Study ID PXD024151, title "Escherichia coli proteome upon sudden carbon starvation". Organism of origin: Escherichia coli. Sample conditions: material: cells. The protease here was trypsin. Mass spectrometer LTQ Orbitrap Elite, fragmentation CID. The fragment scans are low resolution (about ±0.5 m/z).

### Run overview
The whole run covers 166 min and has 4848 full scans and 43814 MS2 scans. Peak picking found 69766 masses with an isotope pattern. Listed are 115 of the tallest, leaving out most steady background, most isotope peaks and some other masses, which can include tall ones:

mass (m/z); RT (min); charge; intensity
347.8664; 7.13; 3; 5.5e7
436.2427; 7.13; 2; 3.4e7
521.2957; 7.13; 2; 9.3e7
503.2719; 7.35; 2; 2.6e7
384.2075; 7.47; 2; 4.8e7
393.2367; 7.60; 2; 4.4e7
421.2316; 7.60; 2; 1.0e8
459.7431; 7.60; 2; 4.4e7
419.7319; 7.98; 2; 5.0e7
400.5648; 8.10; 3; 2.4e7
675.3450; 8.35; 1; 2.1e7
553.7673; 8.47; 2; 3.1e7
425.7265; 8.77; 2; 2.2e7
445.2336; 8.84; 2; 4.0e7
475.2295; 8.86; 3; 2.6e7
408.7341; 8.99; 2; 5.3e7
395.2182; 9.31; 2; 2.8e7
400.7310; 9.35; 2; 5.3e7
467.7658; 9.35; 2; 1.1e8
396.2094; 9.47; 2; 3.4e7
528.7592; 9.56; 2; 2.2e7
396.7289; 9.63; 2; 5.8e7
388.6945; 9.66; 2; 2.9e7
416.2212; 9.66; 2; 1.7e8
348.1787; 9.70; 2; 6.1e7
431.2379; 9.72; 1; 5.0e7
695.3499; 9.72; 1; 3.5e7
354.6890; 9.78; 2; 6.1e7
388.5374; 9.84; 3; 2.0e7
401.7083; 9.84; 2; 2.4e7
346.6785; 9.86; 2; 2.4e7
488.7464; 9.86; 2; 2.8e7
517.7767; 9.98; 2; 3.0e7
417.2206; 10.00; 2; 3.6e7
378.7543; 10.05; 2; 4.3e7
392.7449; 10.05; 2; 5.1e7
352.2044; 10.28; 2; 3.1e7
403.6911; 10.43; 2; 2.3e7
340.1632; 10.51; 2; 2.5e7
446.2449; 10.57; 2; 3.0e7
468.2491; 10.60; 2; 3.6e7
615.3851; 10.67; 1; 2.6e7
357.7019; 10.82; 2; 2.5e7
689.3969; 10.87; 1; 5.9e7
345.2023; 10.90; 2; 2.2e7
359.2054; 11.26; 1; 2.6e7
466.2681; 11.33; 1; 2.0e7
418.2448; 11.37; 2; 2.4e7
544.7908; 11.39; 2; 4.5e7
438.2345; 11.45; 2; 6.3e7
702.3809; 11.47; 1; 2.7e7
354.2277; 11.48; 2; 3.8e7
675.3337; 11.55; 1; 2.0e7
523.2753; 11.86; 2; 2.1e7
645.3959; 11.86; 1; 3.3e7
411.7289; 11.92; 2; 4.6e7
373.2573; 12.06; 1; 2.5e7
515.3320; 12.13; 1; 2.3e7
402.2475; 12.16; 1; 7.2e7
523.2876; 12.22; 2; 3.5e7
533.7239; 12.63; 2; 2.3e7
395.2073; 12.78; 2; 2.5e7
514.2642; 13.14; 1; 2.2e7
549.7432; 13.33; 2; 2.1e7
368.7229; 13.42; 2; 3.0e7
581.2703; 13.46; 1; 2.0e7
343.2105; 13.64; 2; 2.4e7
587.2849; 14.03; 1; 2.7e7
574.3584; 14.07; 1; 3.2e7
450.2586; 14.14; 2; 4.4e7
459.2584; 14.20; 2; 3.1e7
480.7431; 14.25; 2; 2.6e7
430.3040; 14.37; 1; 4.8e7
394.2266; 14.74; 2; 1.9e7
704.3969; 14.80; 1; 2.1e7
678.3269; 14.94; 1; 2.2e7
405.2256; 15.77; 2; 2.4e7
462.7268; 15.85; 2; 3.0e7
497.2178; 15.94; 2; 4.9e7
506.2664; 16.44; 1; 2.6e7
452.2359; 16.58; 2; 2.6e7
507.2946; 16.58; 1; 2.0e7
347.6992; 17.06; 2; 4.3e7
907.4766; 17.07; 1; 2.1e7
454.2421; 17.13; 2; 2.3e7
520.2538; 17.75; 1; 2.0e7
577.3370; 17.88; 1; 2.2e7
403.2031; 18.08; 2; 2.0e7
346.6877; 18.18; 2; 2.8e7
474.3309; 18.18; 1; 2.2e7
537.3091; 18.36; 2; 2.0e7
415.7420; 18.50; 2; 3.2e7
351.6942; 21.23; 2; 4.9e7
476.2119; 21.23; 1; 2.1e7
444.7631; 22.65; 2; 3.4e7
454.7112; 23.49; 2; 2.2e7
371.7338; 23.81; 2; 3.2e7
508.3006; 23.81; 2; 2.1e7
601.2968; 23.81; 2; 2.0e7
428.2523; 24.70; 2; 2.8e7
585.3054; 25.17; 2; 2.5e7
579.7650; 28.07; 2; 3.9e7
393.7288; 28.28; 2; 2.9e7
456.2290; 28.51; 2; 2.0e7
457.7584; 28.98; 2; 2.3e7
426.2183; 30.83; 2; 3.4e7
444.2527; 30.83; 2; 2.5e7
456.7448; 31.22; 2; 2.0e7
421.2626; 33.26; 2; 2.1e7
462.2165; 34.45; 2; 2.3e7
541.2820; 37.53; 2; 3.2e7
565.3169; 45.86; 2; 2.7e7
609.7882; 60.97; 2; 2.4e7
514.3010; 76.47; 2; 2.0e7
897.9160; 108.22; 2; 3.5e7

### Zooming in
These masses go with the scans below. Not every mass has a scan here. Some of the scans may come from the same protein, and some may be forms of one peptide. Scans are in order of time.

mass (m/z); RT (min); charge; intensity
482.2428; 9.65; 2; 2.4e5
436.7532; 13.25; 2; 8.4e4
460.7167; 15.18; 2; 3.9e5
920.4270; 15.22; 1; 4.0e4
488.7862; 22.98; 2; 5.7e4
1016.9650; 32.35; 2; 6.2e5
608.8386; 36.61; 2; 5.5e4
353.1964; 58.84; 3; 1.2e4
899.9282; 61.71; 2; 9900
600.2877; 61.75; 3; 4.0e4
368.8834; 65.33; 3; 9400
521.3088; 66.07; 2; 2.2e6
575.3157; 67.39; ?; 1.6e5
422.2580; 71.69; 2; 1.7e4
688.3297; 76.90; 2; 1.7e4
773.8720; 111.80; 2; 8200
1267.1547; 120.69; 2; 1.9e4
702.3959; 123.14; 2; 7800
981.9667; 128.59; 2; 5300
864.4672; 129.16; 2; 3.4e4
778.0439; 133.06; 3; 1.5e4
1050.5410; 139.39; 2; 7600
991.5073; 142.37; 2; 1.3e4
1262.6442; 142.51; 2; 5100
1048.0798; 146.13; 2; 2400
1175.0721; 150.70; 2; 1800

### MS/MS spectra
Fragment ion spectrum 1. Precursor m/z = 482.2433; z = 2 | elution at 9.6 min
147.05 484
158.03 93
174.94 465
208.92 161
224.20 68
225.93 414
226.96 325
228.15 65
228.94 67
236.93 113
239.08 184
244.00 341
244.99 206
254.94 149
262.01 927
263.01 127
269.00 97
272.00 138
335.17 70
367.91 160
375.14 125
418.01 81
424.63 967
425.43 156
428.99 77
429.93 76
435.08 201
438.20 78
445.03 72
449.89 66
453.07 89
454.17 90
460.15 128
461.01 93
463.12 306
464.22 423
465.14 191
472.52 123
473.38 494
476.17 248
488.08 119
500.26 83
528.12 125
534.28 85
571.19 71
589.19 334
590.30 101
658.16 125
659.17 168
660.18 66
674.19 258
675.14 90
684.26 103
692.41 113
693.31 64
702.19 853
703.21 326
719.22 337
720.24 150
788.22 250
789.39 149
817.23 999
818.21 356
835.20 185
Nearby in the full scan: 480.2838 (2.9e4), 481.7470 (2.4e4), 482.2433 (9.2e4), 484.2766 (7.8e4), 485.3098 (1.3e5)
Matches: {"DRSETIDK": 0.99}
Marked peaks:
* 147.05 = y1
* 244.00 = a2
* 254.94 = b2-NH3
* 262.01 = y2
* 272.00 = b2
* 375.14 = y3
* 424.63 = y7(2+)
* 460.15 = a4
* 473.38 = parent-H2O(2+)
* 476.17 = y4
* 488.08 = b4
* 571.19 = b5-H2O
* 589.19 = b5
* 590.30 = b5 13C
* 684.26 = b6-H2O
* 702.19 = b6
* 703.21 = b6 13C
* 817.23 = b7
* 818.21 = b7 13C

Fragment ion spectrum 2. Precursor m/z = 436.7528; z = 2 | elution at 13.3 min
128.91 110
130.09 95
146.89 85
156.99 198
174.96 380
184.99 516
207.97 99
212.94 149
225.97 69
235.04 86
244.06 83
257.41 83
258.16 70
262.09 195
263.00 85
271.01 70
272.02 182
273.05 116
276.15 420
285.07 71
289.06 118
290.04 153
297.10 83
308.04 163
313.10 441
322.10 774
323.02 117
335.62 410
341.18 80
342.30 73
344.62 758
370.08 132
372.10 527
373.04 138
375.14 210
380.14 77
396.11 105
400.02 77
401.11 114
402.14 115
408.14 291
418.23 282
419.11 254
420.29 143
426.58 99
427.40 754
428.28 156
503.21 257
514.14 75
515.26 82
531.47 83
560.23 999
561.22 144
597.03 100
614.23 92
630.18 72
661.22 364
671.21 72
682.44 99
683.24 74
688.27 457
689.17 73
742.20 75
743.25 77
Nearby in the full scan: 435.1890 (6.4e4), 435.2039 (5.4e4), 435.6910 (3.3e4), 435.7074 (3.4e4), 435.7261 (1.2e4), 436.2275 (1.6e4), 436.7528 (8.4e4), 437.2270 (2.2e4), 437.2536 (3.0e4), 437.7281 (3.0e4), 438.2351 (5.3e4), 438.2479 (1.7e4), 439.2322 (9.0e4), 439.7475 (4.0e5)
Matches: {"LAQGGAVTR": 0.99}
Marked peaks:
* 156.99 = y1-H2O or a2
* 174.96 = y1
* 184.99 = b2
* 276.15 = y2
* 285.07 = a3
* 313.10 = b3
* 344.62 = y7(2+)
* 370.08 = b4
* 375.14 = y3
* 380.14 = y8(2+)
* 427.40 = parent-H2O(2+)
* 503.21 = y5
* 560.23 = y6
* 561.22 = y6 13C
* 671.21 = y7-NH3
* 688.27 = y7
* 689.17 = y7 13C
* 742.20 = y8-NH3

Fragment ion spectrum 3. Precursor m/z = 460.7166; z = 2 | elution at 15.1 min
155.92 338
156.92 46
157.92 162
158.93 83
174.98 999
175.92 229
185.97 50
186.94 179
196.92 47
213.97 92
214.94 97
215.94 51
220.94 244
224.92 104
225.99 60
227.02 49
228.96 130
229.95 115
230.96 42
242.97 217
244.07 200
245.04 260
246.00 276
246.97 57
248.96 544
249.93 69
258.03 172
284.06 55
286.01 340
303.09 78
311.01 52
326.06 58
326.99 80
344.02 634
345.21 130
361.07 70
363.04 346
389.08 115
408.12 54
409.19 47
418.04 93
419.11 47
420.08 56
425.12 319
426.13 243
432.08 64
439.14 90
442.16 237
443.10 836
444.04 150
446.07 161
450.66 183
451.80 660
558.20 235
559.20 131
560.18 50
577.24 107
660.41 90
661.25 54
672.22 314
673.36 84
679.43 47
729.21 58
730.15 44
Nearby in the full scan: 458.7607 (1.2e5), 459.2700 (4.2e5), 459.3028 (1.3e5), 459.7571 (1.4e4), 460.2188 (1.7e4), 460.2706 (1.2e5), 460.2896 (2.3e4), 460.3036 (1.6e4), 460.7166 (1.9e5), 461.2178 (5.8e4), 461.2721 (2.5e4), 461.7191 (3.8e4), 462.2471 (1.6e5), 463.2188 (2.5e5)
Matches: {"(pyro)-QHNTLTSH": 0.99}
Marked peaks:
* 155.92 = y1
* 220.94 = a2
* 228.96 = y4(2+)
* 242.97 = y2
* 248.96 = b2
* 326.06 = y3-H2O
* 344.02 = y3
* 363.04 = b3
* 439.14 = y4-H2O
* 446.07 = b4-H2O
* 451.80 = parent-H2O(2+)
* 558.20 = y5
* 577.24 = b5
* 672.22 = y6
* 673.36 = y6 13C

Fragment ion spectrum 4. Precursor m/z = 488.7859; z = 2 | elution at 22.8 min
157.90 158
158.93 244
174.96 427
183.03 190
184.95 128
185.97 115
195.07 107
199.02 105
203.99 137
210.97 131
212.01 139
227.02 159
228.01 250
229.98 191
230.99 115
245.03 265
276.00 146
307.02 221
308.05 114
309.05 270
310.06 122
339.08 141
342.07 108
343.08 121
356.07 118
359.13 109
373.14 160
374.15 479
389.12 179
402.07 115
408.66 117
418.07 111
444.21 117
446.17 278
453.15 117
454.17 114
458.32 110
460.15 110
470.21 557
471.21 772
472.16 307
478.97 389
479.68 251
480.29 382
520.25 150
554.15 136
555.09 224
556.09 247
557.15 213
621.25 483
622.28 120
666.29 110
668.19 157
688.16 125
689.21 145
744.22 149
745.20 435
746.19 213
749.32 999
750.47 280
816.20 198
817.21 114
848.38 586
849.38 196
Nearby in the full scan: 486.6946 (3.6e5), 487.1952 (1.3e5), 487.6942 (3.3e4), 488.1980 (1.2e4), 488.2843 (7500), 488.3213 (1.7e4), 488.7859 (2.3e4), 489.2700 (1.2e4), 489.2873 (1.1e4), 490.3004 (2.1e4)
Matches: {"KVQTMITR": 0.99}
Marked peaks:
* 174.96 = y1
* 210.97 = b2-NH3
* 228.01 = b2
* 276.00 = y2
* 339.08 = b3-NH3
* 356.07 = b3
* 389.12 = y3
* 479.68 = parent-H2O(2+)
* 520.25 = y4
* 621.25 = y5
* 622.28 = y5 13C
* 749.32 = y6
* 750.47 = y6 13C
* 848.38 = y7
* 849.38 = y7 13C

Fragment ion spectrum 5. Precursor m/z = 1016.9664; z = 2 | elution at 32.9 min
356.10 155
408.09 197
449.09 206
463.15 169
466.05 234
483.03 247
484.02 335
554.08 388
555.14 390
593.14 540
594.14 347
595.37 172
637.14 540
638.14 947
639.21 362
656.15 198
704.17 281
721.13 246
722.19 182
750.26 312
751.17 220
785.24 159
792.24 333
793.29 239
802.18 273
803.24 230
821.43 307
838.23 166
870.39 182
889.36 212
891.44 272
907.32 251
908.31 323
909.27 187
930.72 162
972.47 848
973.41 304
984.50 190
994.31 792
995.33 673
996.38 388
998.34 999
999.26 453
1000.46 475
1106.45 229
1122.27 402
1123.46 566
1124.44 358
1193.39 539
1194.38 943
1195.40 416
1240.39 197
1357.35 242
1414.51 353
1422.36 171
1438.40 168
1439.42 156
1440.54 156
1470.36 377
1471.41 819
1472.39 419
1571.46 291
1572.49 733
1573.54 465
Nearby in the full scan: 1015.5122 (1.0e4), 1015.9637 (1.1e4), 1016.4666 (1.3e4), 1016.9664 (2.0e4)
Matches: {"FATEGMM(ox)QVLADEYQQR": 0.65, "FATEGM(ox)MQVLADEYQQR": 0.25}
The fragments leave the site open.
Marked peaks for the leading candidate:
* 449.09 = b4
* 637.14 = b6
* 838.23 = y6
* 891.44 = y7-H2O
* 1106.45 = b10-H2O
* 1422.36 = b13-NH3

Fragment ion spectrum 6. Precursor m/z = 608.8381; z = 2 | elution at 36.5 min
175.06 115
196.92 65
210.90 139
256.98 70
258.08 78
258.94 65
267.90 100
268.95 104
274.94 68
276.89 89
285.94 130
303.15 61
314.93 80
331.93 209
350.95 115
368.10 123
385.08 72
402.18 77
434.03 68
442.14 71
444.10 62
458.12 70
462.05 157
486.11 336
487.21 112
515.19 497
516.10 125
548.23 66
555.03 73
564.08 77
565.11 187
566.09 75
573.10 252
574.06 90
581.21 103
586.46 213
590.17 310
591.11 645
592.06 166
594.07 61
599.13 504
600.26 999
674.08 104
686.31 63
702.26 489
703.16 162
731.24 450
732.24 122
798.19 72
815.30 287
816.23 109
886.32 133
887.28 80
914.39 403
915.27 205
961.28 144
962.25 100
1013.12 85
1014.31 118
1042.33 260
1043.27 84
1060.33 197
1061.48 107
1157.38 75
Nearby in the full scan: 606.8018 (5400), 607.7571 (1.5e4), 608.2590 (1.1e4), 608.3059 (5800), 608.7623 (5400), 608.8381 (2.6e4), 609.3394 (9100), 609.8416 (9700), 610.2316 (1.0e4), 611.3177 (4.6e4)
Matches: {"RVTESELVQR": 0.99}
Marked peaks:
* 175.06 = y1
* 285.94 = y2-NH3
* 303.15 = y2
* 385.08 = y3-NH3
* 402.18 = y3
* 458.12 = a4
* 486.11 = b4
* 487.21 = b4 13C
* 515.19 = y4
* 516.10 = y4 13C
* 555.03 = b5-H2O
* 573.10 = b5
* 574.06 = b5 13C
* 702.26 = b6
* 703.16 = b6 13C
* 731.24 = y6
* 732.24 = y6 13C
* 798.19 = b7-NH3
* 815.30 = b7
* 816.23 = b7 13C
* 886.32 = a8
* 914.39 = b8
* 915.27 = b8 13C
* 961.28 = y8
* 962.25 = y8 13C
* 1042.33 = b9
* 1043.27 = b9 13C
* 1060.33 = y9
* 1061.48 = y9 13C

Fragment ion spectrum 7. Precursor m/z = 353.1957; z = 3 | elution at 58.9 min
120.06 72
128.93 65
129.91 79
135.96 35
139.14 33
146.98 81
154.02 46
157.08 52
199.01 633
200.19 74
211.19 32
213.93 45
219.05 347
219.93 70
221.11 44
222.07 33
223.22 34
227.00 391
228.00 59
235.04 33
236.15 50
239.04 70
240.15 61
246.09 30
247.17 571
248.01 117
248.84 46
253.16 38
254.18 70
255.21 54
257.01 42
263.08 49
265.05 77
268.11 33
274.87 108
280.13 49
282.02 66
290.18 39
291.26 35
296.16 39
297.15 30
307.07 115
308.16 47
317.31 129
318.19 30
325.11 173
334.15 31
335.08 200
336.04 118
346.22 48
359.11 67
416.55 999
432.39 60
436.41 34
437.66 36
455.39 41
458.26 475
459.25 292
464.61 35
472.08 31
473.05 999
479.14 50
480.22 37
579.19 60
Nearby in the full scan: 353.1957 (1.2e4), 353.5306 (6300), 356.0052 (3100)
Matches: {"ILDHFDAVK": 0.99}
Marked peaks:
* 120.06 = F immonium
* 146.98 = y1
* 199.01 = a2
* 227.00 = b2
* 246.09 = y2
* 317.31 = y3
* 416.55 = y7(2+)
* 473.05 = y8(2+)
* 479.14 = b4
* 579.19 = y5

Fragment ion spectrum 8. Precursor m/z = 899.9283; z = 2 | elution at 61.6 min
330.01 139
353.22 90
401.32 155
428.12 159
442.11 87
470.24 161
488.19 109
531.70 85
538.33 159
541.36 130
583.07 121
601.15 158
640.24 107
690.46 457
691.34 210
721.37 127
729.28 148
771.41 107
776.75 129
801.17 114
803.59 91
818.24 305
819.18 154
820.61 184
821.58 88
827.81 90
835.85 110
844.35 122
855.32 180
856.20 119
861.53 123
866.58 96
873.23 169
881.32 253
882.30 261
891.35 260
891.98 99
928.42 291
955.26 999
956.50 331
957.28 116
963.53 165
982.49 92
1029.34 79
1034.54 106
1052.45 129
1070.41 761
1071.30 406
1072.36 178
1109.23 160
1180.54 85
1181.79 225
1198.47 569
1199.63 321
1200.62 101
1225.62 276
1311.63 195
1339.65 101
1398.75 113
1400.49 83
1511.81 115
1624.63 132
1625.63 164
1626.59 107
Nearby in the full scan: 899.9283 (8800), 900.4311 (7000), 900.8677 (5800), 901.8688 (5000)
Matches: {"ASAEEIQDHQC(cam)EILR": 0.99}
Marked peaks:
* 401.32 = y3
* 470.24 = b5-H2O
* 488.19 = b5
* 583.07 = b6-H2O
* 601.15 = b6
* 690.46 = y5
* 691.34 = y5 13C
* 729.28 = b7
* 818.24 = y6
* 819.18 = y6 13C
* 844.35 = b8
* 955.26 = y7
* 1052.45 = y8-H2O
* 1070.41 = y8
* 1071.30 = y8 13C
* 1109.23 = b10
* 1180.54 = y9-H2O
* 1198.47 = y9
* 1199.63 = y9 13C
* 1311.63 = y10
* 1624.63 = b14
* 1625.63 = b14 13C

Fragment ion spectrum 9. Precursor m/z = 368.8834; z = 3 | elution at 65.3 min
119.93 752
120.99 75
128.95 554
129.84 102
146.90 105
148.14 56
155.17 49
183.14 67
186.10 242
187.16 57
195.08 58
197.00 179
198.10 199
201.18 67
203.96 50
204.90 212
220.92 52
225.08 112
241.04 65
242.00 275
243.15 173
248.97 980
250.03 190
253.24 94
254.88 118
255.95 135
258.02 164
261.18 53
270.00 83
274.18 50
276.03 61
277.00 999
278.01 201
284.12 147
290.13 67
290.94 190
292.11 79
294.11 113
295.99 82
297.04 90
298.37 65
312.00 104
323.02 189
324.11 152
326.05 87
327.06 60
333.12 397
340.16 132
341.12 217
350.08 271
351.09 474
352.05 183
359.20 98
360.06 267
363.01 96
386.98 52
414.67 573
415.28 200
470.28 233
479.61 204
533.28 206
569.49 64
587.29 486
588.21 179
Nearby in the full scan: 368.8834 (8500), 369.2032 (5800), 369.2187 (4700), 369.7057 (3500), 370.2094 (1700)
Matches: {"FELKPTLEK": 0.98}
Marked peaks:
* 119.93 = F immonium
* 248.97 = a2
* 276.03 = y2
* 277.00 = b2 or y7(3+)
* 294.11 = y5(2+)
* 363.01 = parent-H2O(3+)
* 414.67 = y7(2+)
* 479.61 = y8(2+) or b8(2+)
* 587.29 = y5
* 588.21 = y5 13C

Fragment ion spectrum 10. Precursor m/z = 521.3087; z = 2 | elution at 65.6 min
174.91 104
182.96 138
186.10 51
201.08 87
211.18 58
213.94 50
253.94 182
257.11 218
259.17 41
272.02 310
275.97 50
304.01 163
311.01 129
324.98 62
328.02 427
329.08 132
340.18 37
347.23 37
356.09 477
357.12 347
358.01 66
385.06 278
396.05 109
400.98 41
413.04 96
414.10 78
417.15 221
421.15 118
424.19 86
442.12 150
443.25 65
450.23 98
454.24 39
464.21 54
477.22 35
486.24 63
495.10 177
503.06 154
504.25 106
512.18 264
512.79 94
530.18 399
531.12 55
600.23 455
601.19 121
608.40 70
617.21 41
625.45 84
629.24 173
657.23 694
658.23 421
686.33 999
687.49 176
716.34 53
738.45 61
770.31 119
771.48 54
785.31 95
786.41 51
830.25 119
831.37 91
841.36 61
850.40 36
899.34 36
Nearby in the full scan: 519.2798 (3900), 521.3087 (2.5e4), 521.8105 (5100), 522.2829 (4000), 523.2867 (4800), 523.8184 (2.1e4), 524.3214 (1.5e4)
Matches: {"AANVGVIIER": 0.99}
Marked peaks:
* 174.91 = y1
* 257.11 = b3
* 304.01 = y2
* 356.09 = b4
* 396.05 = b5-NH3
* 413.04 = b5
* 417.15 = y3
* 450.23 = y8(2+)
* 495.10 = b6-NH3
* 530.18 = y4
* 531.12 = y4 13C
* 608.40 = b7-NH3
* 629.24 = y5
* 686.33 = y6
* 687.49 = y6 13C
* 738.45 = b8
* 785.31 = y7
* 786.41 = y7 13C
* 850.40 = b9-NH3

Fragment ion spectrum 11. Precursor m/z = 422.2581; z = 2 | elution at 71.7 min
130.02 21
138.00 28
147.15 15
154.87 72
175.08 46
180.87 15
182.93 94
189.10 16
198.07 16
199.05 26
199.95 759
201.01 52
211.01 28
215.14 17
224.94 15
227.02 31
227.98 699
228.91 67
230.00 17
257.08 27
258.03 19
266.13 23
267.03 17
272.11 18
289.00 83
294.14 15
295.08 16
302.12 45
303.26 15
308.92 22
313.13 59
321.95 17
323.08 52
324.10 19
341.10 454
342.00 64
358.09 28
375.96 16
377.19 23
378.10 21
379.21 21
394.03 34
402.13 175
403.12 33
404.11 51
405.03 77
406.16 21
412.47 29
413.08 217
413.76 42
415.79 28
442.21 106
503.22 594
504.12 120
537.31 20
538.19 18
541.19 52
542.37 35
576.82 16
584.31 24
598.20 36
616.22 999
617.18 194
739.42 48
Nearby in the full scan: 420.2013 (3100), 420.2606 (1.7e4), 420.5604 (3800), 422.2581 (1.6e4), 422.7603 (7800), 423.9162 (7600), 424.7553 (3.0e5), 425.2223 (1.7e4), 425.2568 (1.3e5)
Matches: {"NLLTLNR": 0.95}
Marked peaks:
* 175.08 = y1
* 199.95 = a2
* 211.01 = b2-NH3
* 227.98 = b2
* 289.00 = y2
* 313.13 = a3
* 323.08 = b3-H2O
* 341.10 = b3
* 402.13 = y3
* 403.12 = y3 13C
* 413.08 = parent-H2O(2+)
* 442.21 = b4
* 503.22 = y4
* 504.12 = y4 13C
* 598.20 = y5-H2O
* 616.22 = y5
* 617.18 = y5 13C

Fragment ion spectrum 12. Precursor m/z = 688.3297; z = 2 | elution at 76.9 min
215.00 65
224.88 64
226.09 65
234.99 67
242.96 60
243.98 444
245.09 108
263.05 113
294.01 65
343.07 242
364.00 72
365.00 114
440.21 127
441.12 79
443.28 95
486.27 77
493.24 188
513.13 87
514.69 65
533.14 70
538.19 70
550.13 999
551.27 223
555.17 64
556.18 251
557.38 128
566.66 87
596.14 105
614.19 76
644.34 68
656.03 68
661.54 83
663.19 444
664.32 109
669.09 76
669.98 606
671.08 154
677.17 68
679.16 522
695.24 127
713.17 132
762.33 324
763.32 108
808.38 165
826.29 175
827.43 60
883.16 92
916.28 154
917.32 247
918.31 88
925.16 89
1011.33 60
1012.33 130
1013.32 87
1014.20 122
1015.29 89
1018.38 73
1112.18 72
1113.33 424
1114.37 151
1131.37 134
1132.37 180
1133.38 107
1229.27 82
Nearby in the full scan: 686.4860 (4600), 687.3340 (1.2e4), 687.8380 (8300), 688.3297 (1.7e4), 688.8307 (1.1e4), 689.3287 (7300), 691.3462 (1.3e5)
Matches: {"MMTSYVIGQAM(ox)K": 0.99}
Marked peaks:
* 234.99 = a2
* 263.05 = b2
* 294.01 = y2
* 364.00 = b3
* 365.00 = y3
* 493.24 = y4
* 533.14 = y5-NH3
* 550.13 = y5
* 551.27 = y5 13C
* 596.14 = b5-H2O
* 614.19 = b5
* 663.19 = y6
* 664.32 = y6 13C
* 679.16 = parent-H2O(2+)
* 695.24 = b6-H2O
* 713.17 = b6
* 762.33 = y7
* 763.32 = y7 13C
* 826.29 = b7
* 827.43 = b7 13C
* 883.16 = b8
* 1011.33 = b9
* 1012.33 = y9
* 1013.32 = y9 13C
* 1113.33 = y10
* 1114.37 = y10 13C

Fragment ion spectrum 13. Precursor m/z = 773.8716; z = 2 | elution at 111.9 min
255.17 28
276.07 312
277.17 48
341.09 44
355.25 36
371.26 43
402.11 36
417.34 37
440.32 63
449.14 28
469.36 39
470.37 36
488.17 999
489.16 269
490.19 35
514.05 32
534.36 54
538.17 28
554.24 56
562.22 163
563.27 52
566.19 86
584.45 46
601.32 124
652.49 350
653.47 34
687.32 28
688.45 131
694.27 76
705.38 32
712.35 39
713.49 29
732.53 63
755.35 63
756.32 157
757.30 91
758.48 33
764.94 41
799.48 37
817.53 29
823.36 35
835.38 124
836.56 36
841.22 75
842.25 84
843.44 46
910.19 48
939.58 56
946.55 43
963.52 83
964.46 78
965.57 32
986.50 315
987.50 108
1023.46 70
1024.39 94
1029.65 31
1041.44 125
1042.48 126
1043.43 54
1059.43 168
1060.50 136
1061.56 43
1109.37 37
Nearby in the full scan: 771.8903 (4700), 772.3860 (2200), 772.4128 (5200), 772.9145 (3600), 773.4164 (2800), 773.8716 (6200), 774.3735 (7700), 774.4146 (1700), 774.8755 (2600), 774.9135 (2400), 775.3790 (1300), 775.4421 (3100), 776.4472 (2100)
Matches: {"ENPGWQFSIPDTR": 0.99}
Marked peaks:
* 276.07 = y2
* 341.09 = b3
* 488.17 = y4
* 489.16 = y4 13C
* 566.19 = b5-H2O
* 601.32 = y5
* 652.49 = y11(2+)
* 688.45 = y6
* 694.27 = b6-H2O
* 712.35 = b6
* 835.38 = y7
* 836.56 = y7 13C
* 841.22 = b7-H2O
* 842.25 = b7-NH3
* 843.44 = b7-NH3 13C
* 963.52 = y8
* 1041.44 = b9-H2O
* 1042.48 = b9-NH3
* 1043.43 = b9-NH3 13C
* 1059.43 = b9
* 1060.50 = b9 13C

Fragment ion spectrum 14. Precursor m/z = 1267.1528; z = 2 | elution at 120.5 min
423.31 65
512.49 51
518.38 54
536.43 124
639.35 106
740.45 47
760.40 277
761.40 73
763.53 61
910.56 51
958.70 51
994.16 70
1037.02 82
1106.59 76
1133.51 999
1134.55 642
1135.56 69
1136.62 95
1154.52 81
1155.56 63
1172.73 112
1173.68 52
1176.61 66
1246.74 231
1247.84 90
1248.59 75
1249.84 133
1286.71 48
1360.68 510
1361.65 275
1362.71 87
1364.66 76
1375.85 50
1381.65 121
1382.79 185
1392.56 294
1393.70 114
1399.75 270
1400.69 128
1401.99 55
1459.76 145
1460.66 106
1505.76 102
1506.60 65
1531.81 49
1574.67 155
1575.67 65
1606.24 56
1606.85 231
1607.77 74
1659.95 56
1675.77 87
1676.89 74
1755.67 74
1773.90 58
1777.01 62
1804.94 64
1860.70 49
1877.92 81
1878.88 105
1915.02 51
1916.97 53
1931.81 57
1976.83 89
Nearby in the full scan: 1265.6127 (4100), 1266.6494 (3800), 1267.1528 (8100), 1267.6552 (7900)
Matches: {"QNASGVVTGLTIDTGNNQQVLFTR": 0.90, "IELSSAQQTDVNLPYITADATGPK via the M+1 peak": 0.05}
More than one peptide fits the precursor and some of the fragments.
Marked peaks for the leading candidate:
* 423.31 = y3
* 518.38 = y4-H2O
* 536.43 = y4
* 639.35 = b7-NH3
* 740.45 = b8-NH3
* 763.53 = y6
* 910.56 = b10-NH3
* 1176.61 = y10
* 1392.56 = y12
* 1393.70 = y12 13C
* 1505.76 = y13
* 1506.60 = y13 13C
* 1606.85 = y14
* 1607.77 = y14 13C
* 1777.01 = y16
* 1877.92 = y17
* 1878.88 = y17 13C
* 1976.83 = y18

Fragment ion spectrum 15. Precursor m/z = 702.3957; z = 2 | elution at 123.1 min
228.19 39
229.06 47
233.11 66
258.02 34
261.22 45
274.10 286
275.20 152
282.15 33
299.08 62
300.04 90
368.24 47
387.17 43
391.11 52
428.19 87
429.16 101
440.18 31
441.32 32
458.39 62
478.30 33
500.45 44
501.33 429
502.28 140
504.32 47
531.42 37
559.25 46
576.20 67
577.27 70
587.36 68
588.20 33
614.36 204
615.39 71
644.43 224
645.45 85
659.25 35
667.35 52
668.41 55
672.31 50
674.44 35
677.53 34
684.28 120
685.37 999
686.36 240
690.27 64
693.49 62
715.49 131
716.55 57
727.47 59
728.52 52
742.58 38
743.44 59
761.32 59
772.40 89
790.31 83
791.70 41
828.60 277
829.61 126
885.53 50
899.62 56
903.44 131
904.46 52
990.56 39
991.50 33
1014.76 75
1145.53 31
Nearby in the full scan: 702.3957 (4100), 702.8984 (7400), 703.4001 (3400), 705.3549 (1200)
Matches: {"LFEDATLIPSGLK": 0.99}
Marked peaks:
* 233.11 = a2
* 261.22 = b2
* 300.04 = y3-NH3
* 387.17 = y4-NH3
* 501.33 = y5
* 502.28 = y5 13C
* 576.20 = b5
* 614.36 = y6
* 615.39 = y6 13C
* 659.25 = b6-H2O
* 727.47 = y7
* 772.40 = b7-H2O
* 790.31 = b7
* 828.60 = y8
* 829.61 = y8 13C
* 885.53 = b8-H2O
* 899.62 = y9
* 903.44 = b8
* 904.46 = b8 13C

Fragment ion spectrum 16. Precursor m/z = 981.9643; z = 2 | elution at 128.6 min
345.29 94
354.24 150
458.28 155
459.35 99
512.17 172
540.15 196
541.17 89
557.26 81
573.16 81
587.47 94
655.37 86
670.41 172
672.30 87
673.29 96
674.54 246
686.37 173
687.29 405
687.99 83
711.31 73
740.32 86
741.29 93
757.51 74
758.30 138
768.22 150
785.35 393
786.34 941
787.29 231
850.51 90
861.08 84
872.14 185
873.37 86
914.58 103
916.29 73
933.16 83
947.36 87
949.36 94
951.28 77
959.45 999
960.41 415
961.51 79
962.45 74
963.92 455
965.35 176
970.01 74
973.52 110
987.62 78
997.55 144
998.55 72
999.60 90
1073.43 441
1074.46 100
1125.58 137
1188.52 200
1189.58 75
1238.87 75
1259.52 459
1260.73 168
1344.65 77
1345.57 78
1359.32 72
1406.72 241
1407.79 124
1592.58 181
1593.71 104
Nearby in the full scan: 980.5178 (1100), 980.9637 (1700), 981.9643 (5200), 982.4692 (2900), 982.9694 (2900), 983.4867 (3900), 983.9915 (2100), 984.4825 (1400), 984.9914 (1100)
Matches: {"QNQWFADNPGMSELGLR": 0.99}
Marked peaks:
* 345.29 = y3
* 354.24 = b3-NH3
* 458.28 = y4
* 540.15 = b4-NH3
* 541.17 = b4-NH3 13C
* 557.26 = b4
* 587.47 = y5
* 674.54 = y6
* 686.37 = b5-H2O
* 687.29 = b5-NH3
* 757.51 = b6-H2O
* 758.30 = b6-NH3
* 861.08 = y15(2+)
* 872.14 = b7-H2O
* 959.45 = y9
* 960.41 = y9 13C
* 1073.43 = y10
* 1074.46 = y10 13C
* 1188.52 = y11
* 1189.58 = y11 13C
* 1259.52 = y12
* 1359.32 = b12-NH3
* 1406.72 = y13
* 1407.79 = y13 13C
* 1592.58 = y14
* 1593.71 = y14 13C

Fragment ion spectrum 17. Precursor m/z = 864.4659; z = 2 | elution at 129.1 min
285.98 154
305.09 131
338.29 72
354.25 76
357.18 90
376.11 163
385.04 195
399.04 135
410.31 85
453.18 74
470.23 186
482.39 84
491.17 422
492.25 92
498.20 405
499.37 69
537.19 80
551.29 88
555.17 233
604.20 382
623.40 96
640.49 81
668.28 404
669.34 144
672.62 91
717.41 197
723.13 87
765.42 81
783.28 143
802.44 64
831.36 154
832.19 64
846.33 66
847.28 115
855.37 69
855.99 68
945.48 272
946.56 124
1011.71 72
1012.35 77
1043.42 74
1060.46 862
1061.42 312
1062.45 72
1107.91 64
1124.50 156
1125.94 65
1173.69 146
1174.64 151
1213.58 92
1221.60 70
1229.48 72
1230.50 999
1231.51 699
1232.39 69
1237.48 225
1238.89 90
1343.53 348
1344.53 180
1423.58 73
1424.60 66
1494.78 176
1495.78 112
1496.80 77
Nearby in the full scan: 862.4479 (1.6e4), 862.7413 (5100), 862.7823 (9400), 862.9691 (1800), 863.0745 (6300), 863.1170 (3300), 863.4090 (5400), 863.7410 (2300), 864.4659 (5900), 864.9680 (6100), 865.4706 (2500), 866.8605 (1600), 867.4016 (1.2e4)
Matches: {"ADVVLGLDNNLLDAASK": 0.99}
Marked peaks:
* 285.98 = b3
* 305.09 = y3
* 357.18 = a4
* 376.11 = y4
* 385.04 = b4
* 470.23 = a5
* 491.17 = y5
* 492.25 = y5 13C
* 498.20 = b5
* 499.37 = b5 13C
* 537.19 = b6-H2O
* 555.17 = b6
* 604.20 = y6
* 668.28 = b7
* 669.34 = b7 13C
* 717.41 = y7
* 783.28 = b8
* 831.36 = y8
* 832.19 = y8 13C
* 855.37 = parent-H2O(2+)
* 945.48 = y9
* 946.56 = y9 13C
* 1043.42 = y10-NH3
* 1060.46 = y10
* 1061.42 = y10 13C
* 1124.50 = b11
* 1173.69 = y11
* 1213.58 = y12-NH3
* 1230.50 = y12
* 1231.51 = y12 13C
* 1237.48 = b12
* 1343.53 = y13
* 1344.53 = y13 13C
* 1423.58 = b14
* 1494.78 = b15
* 1495.78 = b15 13C

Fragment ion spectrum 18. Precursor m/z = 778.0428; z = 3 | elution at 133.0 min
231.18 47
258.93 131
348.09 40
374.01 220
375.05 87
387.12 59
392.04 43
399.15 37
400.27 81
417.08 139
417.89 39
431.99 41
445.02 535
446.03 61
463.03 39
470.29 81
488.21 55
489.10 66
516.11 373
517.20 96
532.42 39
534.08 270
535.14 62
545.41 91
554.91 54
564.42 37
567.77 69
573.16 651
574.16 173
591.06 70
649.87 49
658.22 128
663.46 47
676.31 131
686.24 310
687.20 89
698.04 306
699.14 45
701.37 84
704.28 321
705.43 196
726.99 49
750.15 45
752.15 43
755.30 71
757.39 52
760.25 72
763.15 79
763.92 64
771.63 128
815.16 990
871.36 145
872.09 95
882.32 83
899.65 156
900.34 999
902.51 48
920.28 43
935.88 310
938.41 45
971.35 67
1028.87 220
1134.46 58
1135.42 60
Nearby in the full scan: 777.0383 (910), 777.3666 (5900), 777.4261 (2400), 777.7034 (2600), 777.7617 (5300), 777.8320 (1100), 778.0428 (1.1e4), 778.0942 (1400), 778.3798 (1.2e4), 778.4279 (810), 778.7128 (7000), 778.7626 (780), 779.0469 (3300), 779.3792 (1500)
Matches: {"EFDAAGISFPYPQMDVNFKR": 0.99}
Marked peaks:
* 374.01 = b3-H2O
* 392.04 = b3
* 463.03 = b4
* 516.11 = b5-H2O
* 517.20 = b5-H2O 13C
* 534.08 = b5
* 535.14 = b5 13C
* 564.42 = y4
* 567.77 = y9(2+)
* 573.16 = b6-H2O
* 574.16 = b6-H2O 13C
* 663.46 = y5
* 676.31 = a7
* 686.24 = y18(3+) or b7-H2O
* 698.04 = y11(2+)
* 704.28 = b7
* 771.63 = y12(2+)
* 815.16 = y13(2+)
* 871.36 = y14(2+)
* 900.34 = y15(2+)
* 935.88 = y16(2+)
* 938.41 = b9
* 1028.87 = y18(2+)
* 1134.46 = y9

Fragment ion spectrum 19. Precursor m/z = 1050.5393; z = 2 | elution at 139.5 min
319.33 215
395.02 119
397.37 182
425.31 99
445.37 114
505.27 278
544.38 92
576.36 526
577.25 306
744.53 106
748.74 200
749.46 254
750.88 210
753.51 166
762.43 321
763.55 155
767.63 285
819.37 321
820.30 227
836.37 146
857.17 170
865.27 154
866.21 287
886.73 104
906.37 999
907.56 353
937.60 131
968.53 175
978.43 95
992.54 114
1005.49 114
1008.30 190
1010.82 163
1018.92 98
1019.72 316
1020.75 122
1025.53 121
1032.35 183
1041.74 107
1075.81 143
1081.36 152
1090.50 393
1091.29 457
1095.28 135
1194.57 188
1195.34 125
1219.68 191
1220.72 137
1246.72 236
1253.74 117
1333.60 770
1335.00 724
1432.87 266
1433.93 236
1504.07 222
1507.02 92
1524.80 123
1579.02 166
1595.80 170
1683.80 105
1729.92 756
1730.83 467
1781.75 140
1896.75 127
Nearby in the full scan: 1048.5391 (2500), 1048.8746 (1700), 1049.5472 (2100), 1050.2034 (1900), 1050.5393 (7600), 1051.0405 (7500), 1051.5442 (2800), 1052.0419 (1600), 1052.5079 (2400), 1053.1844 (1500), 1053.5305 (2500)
Matches: {"TGVLPEAVNEALSGSVAWDGK": 0.99}
Marked peaks:
* 319.33 = y3
* 505.27 = y4
* 576.36 = y5
* 744.53 = y7-H2O
* 749.46 = b8-H2O
* 762.43 = y7
* 763.55 = y7 13C
* 767.63 = b8
* 819.37 = y8
* 906.37 = y9
* 907.56 = y9 13C
* 992.54 = b10-H2O
* 1010.82 = b10
* 1019.72 = y10
* 1020.75 = y10 13C
* 1041.74 = parent-H2O(2+)
* 1090.50 = y11
* 1194.57 = b12
* 1219.68 = y12
* 1220.72 = y12 13C
* 1253.74 = a13
* 1333.60 = y13
* 1432.87 = y14
* 1433.93 = y14 13C
* 1524.80 = b16
* 1595.80 = b17
* 1729.92 = y17
* 1730.83 = y17 13C
* 1781.75 = b18

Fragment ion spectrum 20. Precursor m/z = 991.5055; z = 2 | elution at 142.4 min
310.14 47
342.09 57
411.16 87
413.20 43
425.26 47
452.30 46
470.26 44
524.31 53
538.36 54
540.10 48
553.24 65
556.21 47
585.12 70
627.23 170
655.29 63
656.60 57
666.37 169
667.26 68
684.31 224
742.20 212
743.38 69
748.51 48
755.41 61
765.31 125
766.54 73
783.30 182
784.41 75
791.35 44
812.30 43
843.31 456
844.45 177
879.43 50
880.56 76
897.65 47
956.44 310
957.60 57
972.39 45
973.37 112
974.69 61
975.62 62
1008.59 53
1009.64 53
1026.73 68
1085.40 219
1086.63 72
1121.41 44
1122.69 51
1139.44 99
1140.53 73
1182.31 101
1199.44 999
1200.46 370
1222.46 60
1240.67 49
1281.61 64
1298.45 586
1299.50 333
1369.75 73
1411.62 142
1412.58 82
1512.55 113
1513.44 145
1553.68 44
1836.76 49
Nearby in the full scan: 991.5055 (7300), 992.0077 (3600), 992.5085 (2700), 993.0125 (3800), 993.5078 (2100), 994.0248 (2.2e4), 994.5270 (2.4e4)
Matches: {"VELQTLVNEITDSETYK": 0.99}
Marked peaks:
* 310.14 = y2
* 342.09 = b3
* 411.16 = y3
* 452.30 = b4-H2O
* 470.26 = b4
* 540.10 = y4
* 553.24 = b5-H2O
* 627.23 = y5
* 666.37 = b6-H2O
* 684.31 = b6
* 742.20 = y6
* 743.38 = y6 13C
* 755.41 = a7
* 765.31 = b7-H2O
* 783.30 = b7
* 784.41 = b7 13C
* 843.31 = y7
* 844.45 = y7 13C
* 879.43 = b8-H2O
* 956.44 = y8
* 957.60 = y8 13C
* 1008.59 = b9-H2O
* 1085.40 = y9
* 1139.44 = b10
* 1140.53 = b10 13C
* 1199.44 = y10
* 1200.46 = y10 13C
* 1240.67 = b11
* 1281.61 = y11-NH3
* 1298.45 = y11
* 1299.50 = y11 13C
* 1411.62 = y12
* 1412.58 = y12 13C
* 1512.55 = y13
* 1553.68 = b14-H2O

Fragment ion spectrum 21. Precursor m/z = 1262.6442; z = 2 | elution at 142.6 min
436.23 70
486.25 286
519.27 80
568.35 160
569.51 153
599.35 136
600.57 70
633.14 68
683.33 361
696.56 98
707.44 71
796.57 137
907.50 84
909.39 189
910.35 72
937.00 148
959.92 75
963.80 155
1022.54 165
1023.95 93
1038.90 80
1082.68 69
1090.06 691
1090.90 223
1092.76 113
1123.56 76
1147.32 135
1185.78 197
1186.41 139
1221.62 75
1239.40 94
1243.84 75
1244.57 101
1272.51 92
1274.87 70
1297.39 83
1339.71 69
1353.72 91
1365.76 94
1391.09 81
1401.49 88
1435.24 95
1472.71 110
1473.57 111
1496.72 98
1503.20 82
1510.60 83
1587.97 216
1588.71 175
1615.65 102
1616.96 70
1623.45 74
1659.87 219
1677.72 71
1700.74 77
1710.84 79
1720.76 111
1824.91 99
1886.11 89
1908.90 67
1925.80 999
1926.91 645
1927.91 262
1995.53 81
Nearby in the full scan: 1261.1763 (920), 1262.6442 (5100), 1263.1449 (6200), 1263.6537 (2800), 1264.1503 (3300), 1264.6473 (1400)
Matches: {"TMIPGVPQIDAESYILIDYNSGK": 0.99}
Marked peaks:
* 568.35 = y5
* 599.35 = b6
* 683.33 = y6
* 696.56 = b7
* 796.57 = y7 or a8
* 909.39 = y8
* 910.35 = y8 13C
* 963.80 = y17(2+)
* 1022.54 = y9
* 1090.06 = y20(2+)
* 1123.56 = b11
* 1185.78 = y10
* 1272.51 = y11
* 1339.71 = b13
* 1401.49 = y12
* 1472.71 = y13
* 1473.57 = y13 13C
* 1587.97 = y14
* 1615.65 = b15
* 1700.74 = y15
* 1710.84 = b16-H2O
* 1824.91 = b17-NH3
* 1908.90 = y17-NH3
* 1925.80 = y17
* 1926.91 = y17 13C

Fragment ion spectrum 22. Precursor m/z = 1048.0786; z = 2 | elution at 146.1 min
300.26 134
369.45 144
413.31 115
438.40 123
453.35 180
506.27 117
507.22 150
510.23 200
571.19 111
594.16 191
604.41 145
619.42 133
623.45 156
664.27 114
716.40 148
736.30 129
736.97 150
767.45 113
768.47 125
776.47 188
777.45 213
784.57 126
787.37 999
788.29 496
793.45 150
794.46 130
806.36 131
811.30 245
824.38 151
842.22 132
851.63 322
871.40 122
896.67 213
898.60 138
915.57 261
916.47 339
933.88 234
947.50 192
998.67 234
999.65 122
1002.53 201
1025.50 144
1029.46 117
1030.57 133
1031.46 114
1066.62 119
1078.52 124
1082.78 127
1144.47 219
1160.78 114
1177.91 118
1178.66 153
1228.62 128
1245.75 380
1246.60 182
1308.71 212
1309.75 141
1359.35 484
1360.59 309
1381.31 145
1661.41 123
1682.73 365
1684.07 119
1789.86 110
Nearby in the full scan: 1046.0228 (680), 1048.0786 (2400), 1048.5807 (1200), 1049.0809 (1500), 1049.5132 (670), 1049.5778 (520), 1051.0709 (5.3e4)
Matches: {"WLIPLLNTTQQPALAEMR": 0.99}
Marked peaks:
* 300.26 = b2
* 413.31 = b3
* 506.27 = y4
* 510.23 = b4
* 619.42 = y5
* 623.45 = b5
* 736.30 = b6
* 736.97 = y13(2+)
* 787.37 = y7
* 788.29 = y7 13C
* 793.45 = y14(2+)
* 842.22 = y15(2+)
* 915.57 = y8
* 1025.50 = y9-H2O
* 1144.47 = y10
* 1228.62 = y11-NH3
* 1245.75 = y11
* 1246.60 = y11 13C
* 1308.71 = b11
* 1309.75 = b11 13C
* 1359.35 = y12
* 1682.73 = y15
* 1789.86 = b16

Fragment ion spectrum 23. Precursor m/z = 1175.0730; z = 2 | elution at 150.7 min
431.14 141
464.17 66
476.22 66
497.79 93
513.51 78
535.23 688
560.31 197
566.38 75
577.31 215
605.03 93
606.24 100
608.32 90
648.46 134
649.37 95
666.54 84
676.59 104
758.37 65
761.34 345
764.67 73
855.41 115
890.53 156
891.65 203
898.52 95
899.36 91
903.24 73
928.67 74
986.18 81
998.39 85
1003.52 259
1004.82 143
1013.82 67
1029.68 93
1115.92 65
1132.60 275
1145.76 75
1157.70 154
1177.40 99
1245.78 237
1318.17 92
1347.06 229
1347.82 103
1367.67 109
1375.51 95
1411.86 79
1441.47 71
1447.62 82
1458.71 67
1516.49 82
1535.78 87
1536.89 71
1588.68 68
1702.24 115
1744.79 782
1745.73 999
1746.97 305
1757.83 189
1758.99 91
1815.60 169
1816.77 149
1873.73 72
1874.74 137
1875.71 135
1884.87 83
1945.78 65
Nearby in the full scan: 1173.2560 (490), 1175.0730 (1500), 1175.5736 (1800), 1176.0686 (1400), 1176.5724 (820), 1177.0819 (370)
Matches: {"AGEFAEPIC(cam)ELELELLSGDTR": 0.90}
Marked peaks:
* 431.14 = y4-NH3
* 476.22 = b5
* 535.23 = y5
* 577.31 = a6
* 648.46 = y6
* 761.34 = y7
* 890.53 = y8
* 928.67 = y16-H2O(2+)
* 1003.52 = y9
* 1132.60 = y10
* 1245.78 = y11
* 1588.68 = b14
* 1744.79 = y15
* 1745.73 = y15 13C

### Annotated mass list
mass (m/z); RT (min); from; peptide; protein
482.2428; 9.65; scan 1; DRSETIDK; hsdR
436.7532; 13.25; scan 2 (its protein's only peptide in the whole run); LAQGGAVTR; rnm (rests on one peptide)
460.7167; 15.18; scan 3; (pyro)-QHNTLTSH; tsgA
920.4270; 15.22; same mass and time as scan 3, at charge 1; (pyro)-QHNTLTSH; tsgA
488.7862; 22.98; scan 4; KVQTMITR; hsdR
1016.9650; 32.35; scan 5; FATEGMM(ox)QVLADEYQQR (site uncertain); yciK
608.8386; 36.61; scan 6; RVTESELVQR; cdh
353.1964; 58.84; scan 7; ILDHFDAVK; hsdR
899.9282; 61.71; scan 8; ASAEEIQDHQC(cam)EILR; cdh
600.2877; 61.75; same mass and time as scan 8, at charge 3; ASAEEIQDHQC(cam)EILR; cdh
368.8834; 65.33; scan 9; FELKPTLEK; ytfB
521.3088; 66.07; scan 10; AANVGVIIER; folB
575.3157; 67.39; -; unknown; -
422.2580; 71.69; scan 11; NLLTLNR; cdh
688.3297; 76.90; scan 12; MMTSYVIGQAM(ox)K; dacA
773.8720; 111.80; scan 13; ENPGWQFSIPDTR; yhdP
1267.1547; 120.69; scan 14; QNASGVVTGLTIDTGNNQQVLFTR; ytfB
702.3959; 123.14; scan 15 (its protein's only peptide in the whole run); LFEDATLIPSGLK; srkA (rests on one peptide)
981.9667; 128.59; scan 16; QNQWFADNPGMSELGLR; hsdR
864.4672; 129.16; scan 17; ADVVLGLDNNLLDAASK; thiB
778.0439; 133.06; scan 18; EFDAAGISFPYPQMDVNFKR; mscS
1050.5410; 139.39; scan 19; TGVLPEAVNEALSGSVAWDGK; yhdP
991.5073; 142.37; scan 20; VELQTLVNEITDSETYK; hsdR
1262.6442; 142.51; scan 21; TMIPGVPQIDAESYILIDYNSGK; dacA
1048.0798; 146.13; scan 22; WLIPLLNTTQQPALAEMR; dcp
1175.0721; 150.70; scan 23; AGEFAEPIC(cam)ELELELLSGDTR; ygiF

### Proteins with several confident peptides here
- Scans 1, 4, 7, 16 and 20: 5 peptides of Type I restriction enzyme EcoKI endonuclease subunit (hsdR, P08956). These scans cover residues 430-446, 606-614, 773-780, 866-882 and 915-922 of its 1170 residues.
- Scans 6, 8 and 11: 3 peptides of CDP-diacylglycerol pyrophosphatase (cdh, P06282). These scans cover residues 181-190 and 230-251 of its 251 residues.
- Scans 9 and 14: 2 peptides of Cell division protein YtfB (ytfB, P39310). These scans cover residues 5-13 and 179-202 of its 212 residues.
- Scans 12 and 21: 2 peptides of D-alanyl-D-alanine carboxypeptidase DacA (dacA, P0AEB4). These scans cover residues 36-58 and 77-88 of its 403 residues.
- Scans 13 and 19: 2 peptides of Intermembrane phospholipid transporter YhdP (yhdP, P46474). These scans cover residues 291-303 and 754-774 of its 1266 residues.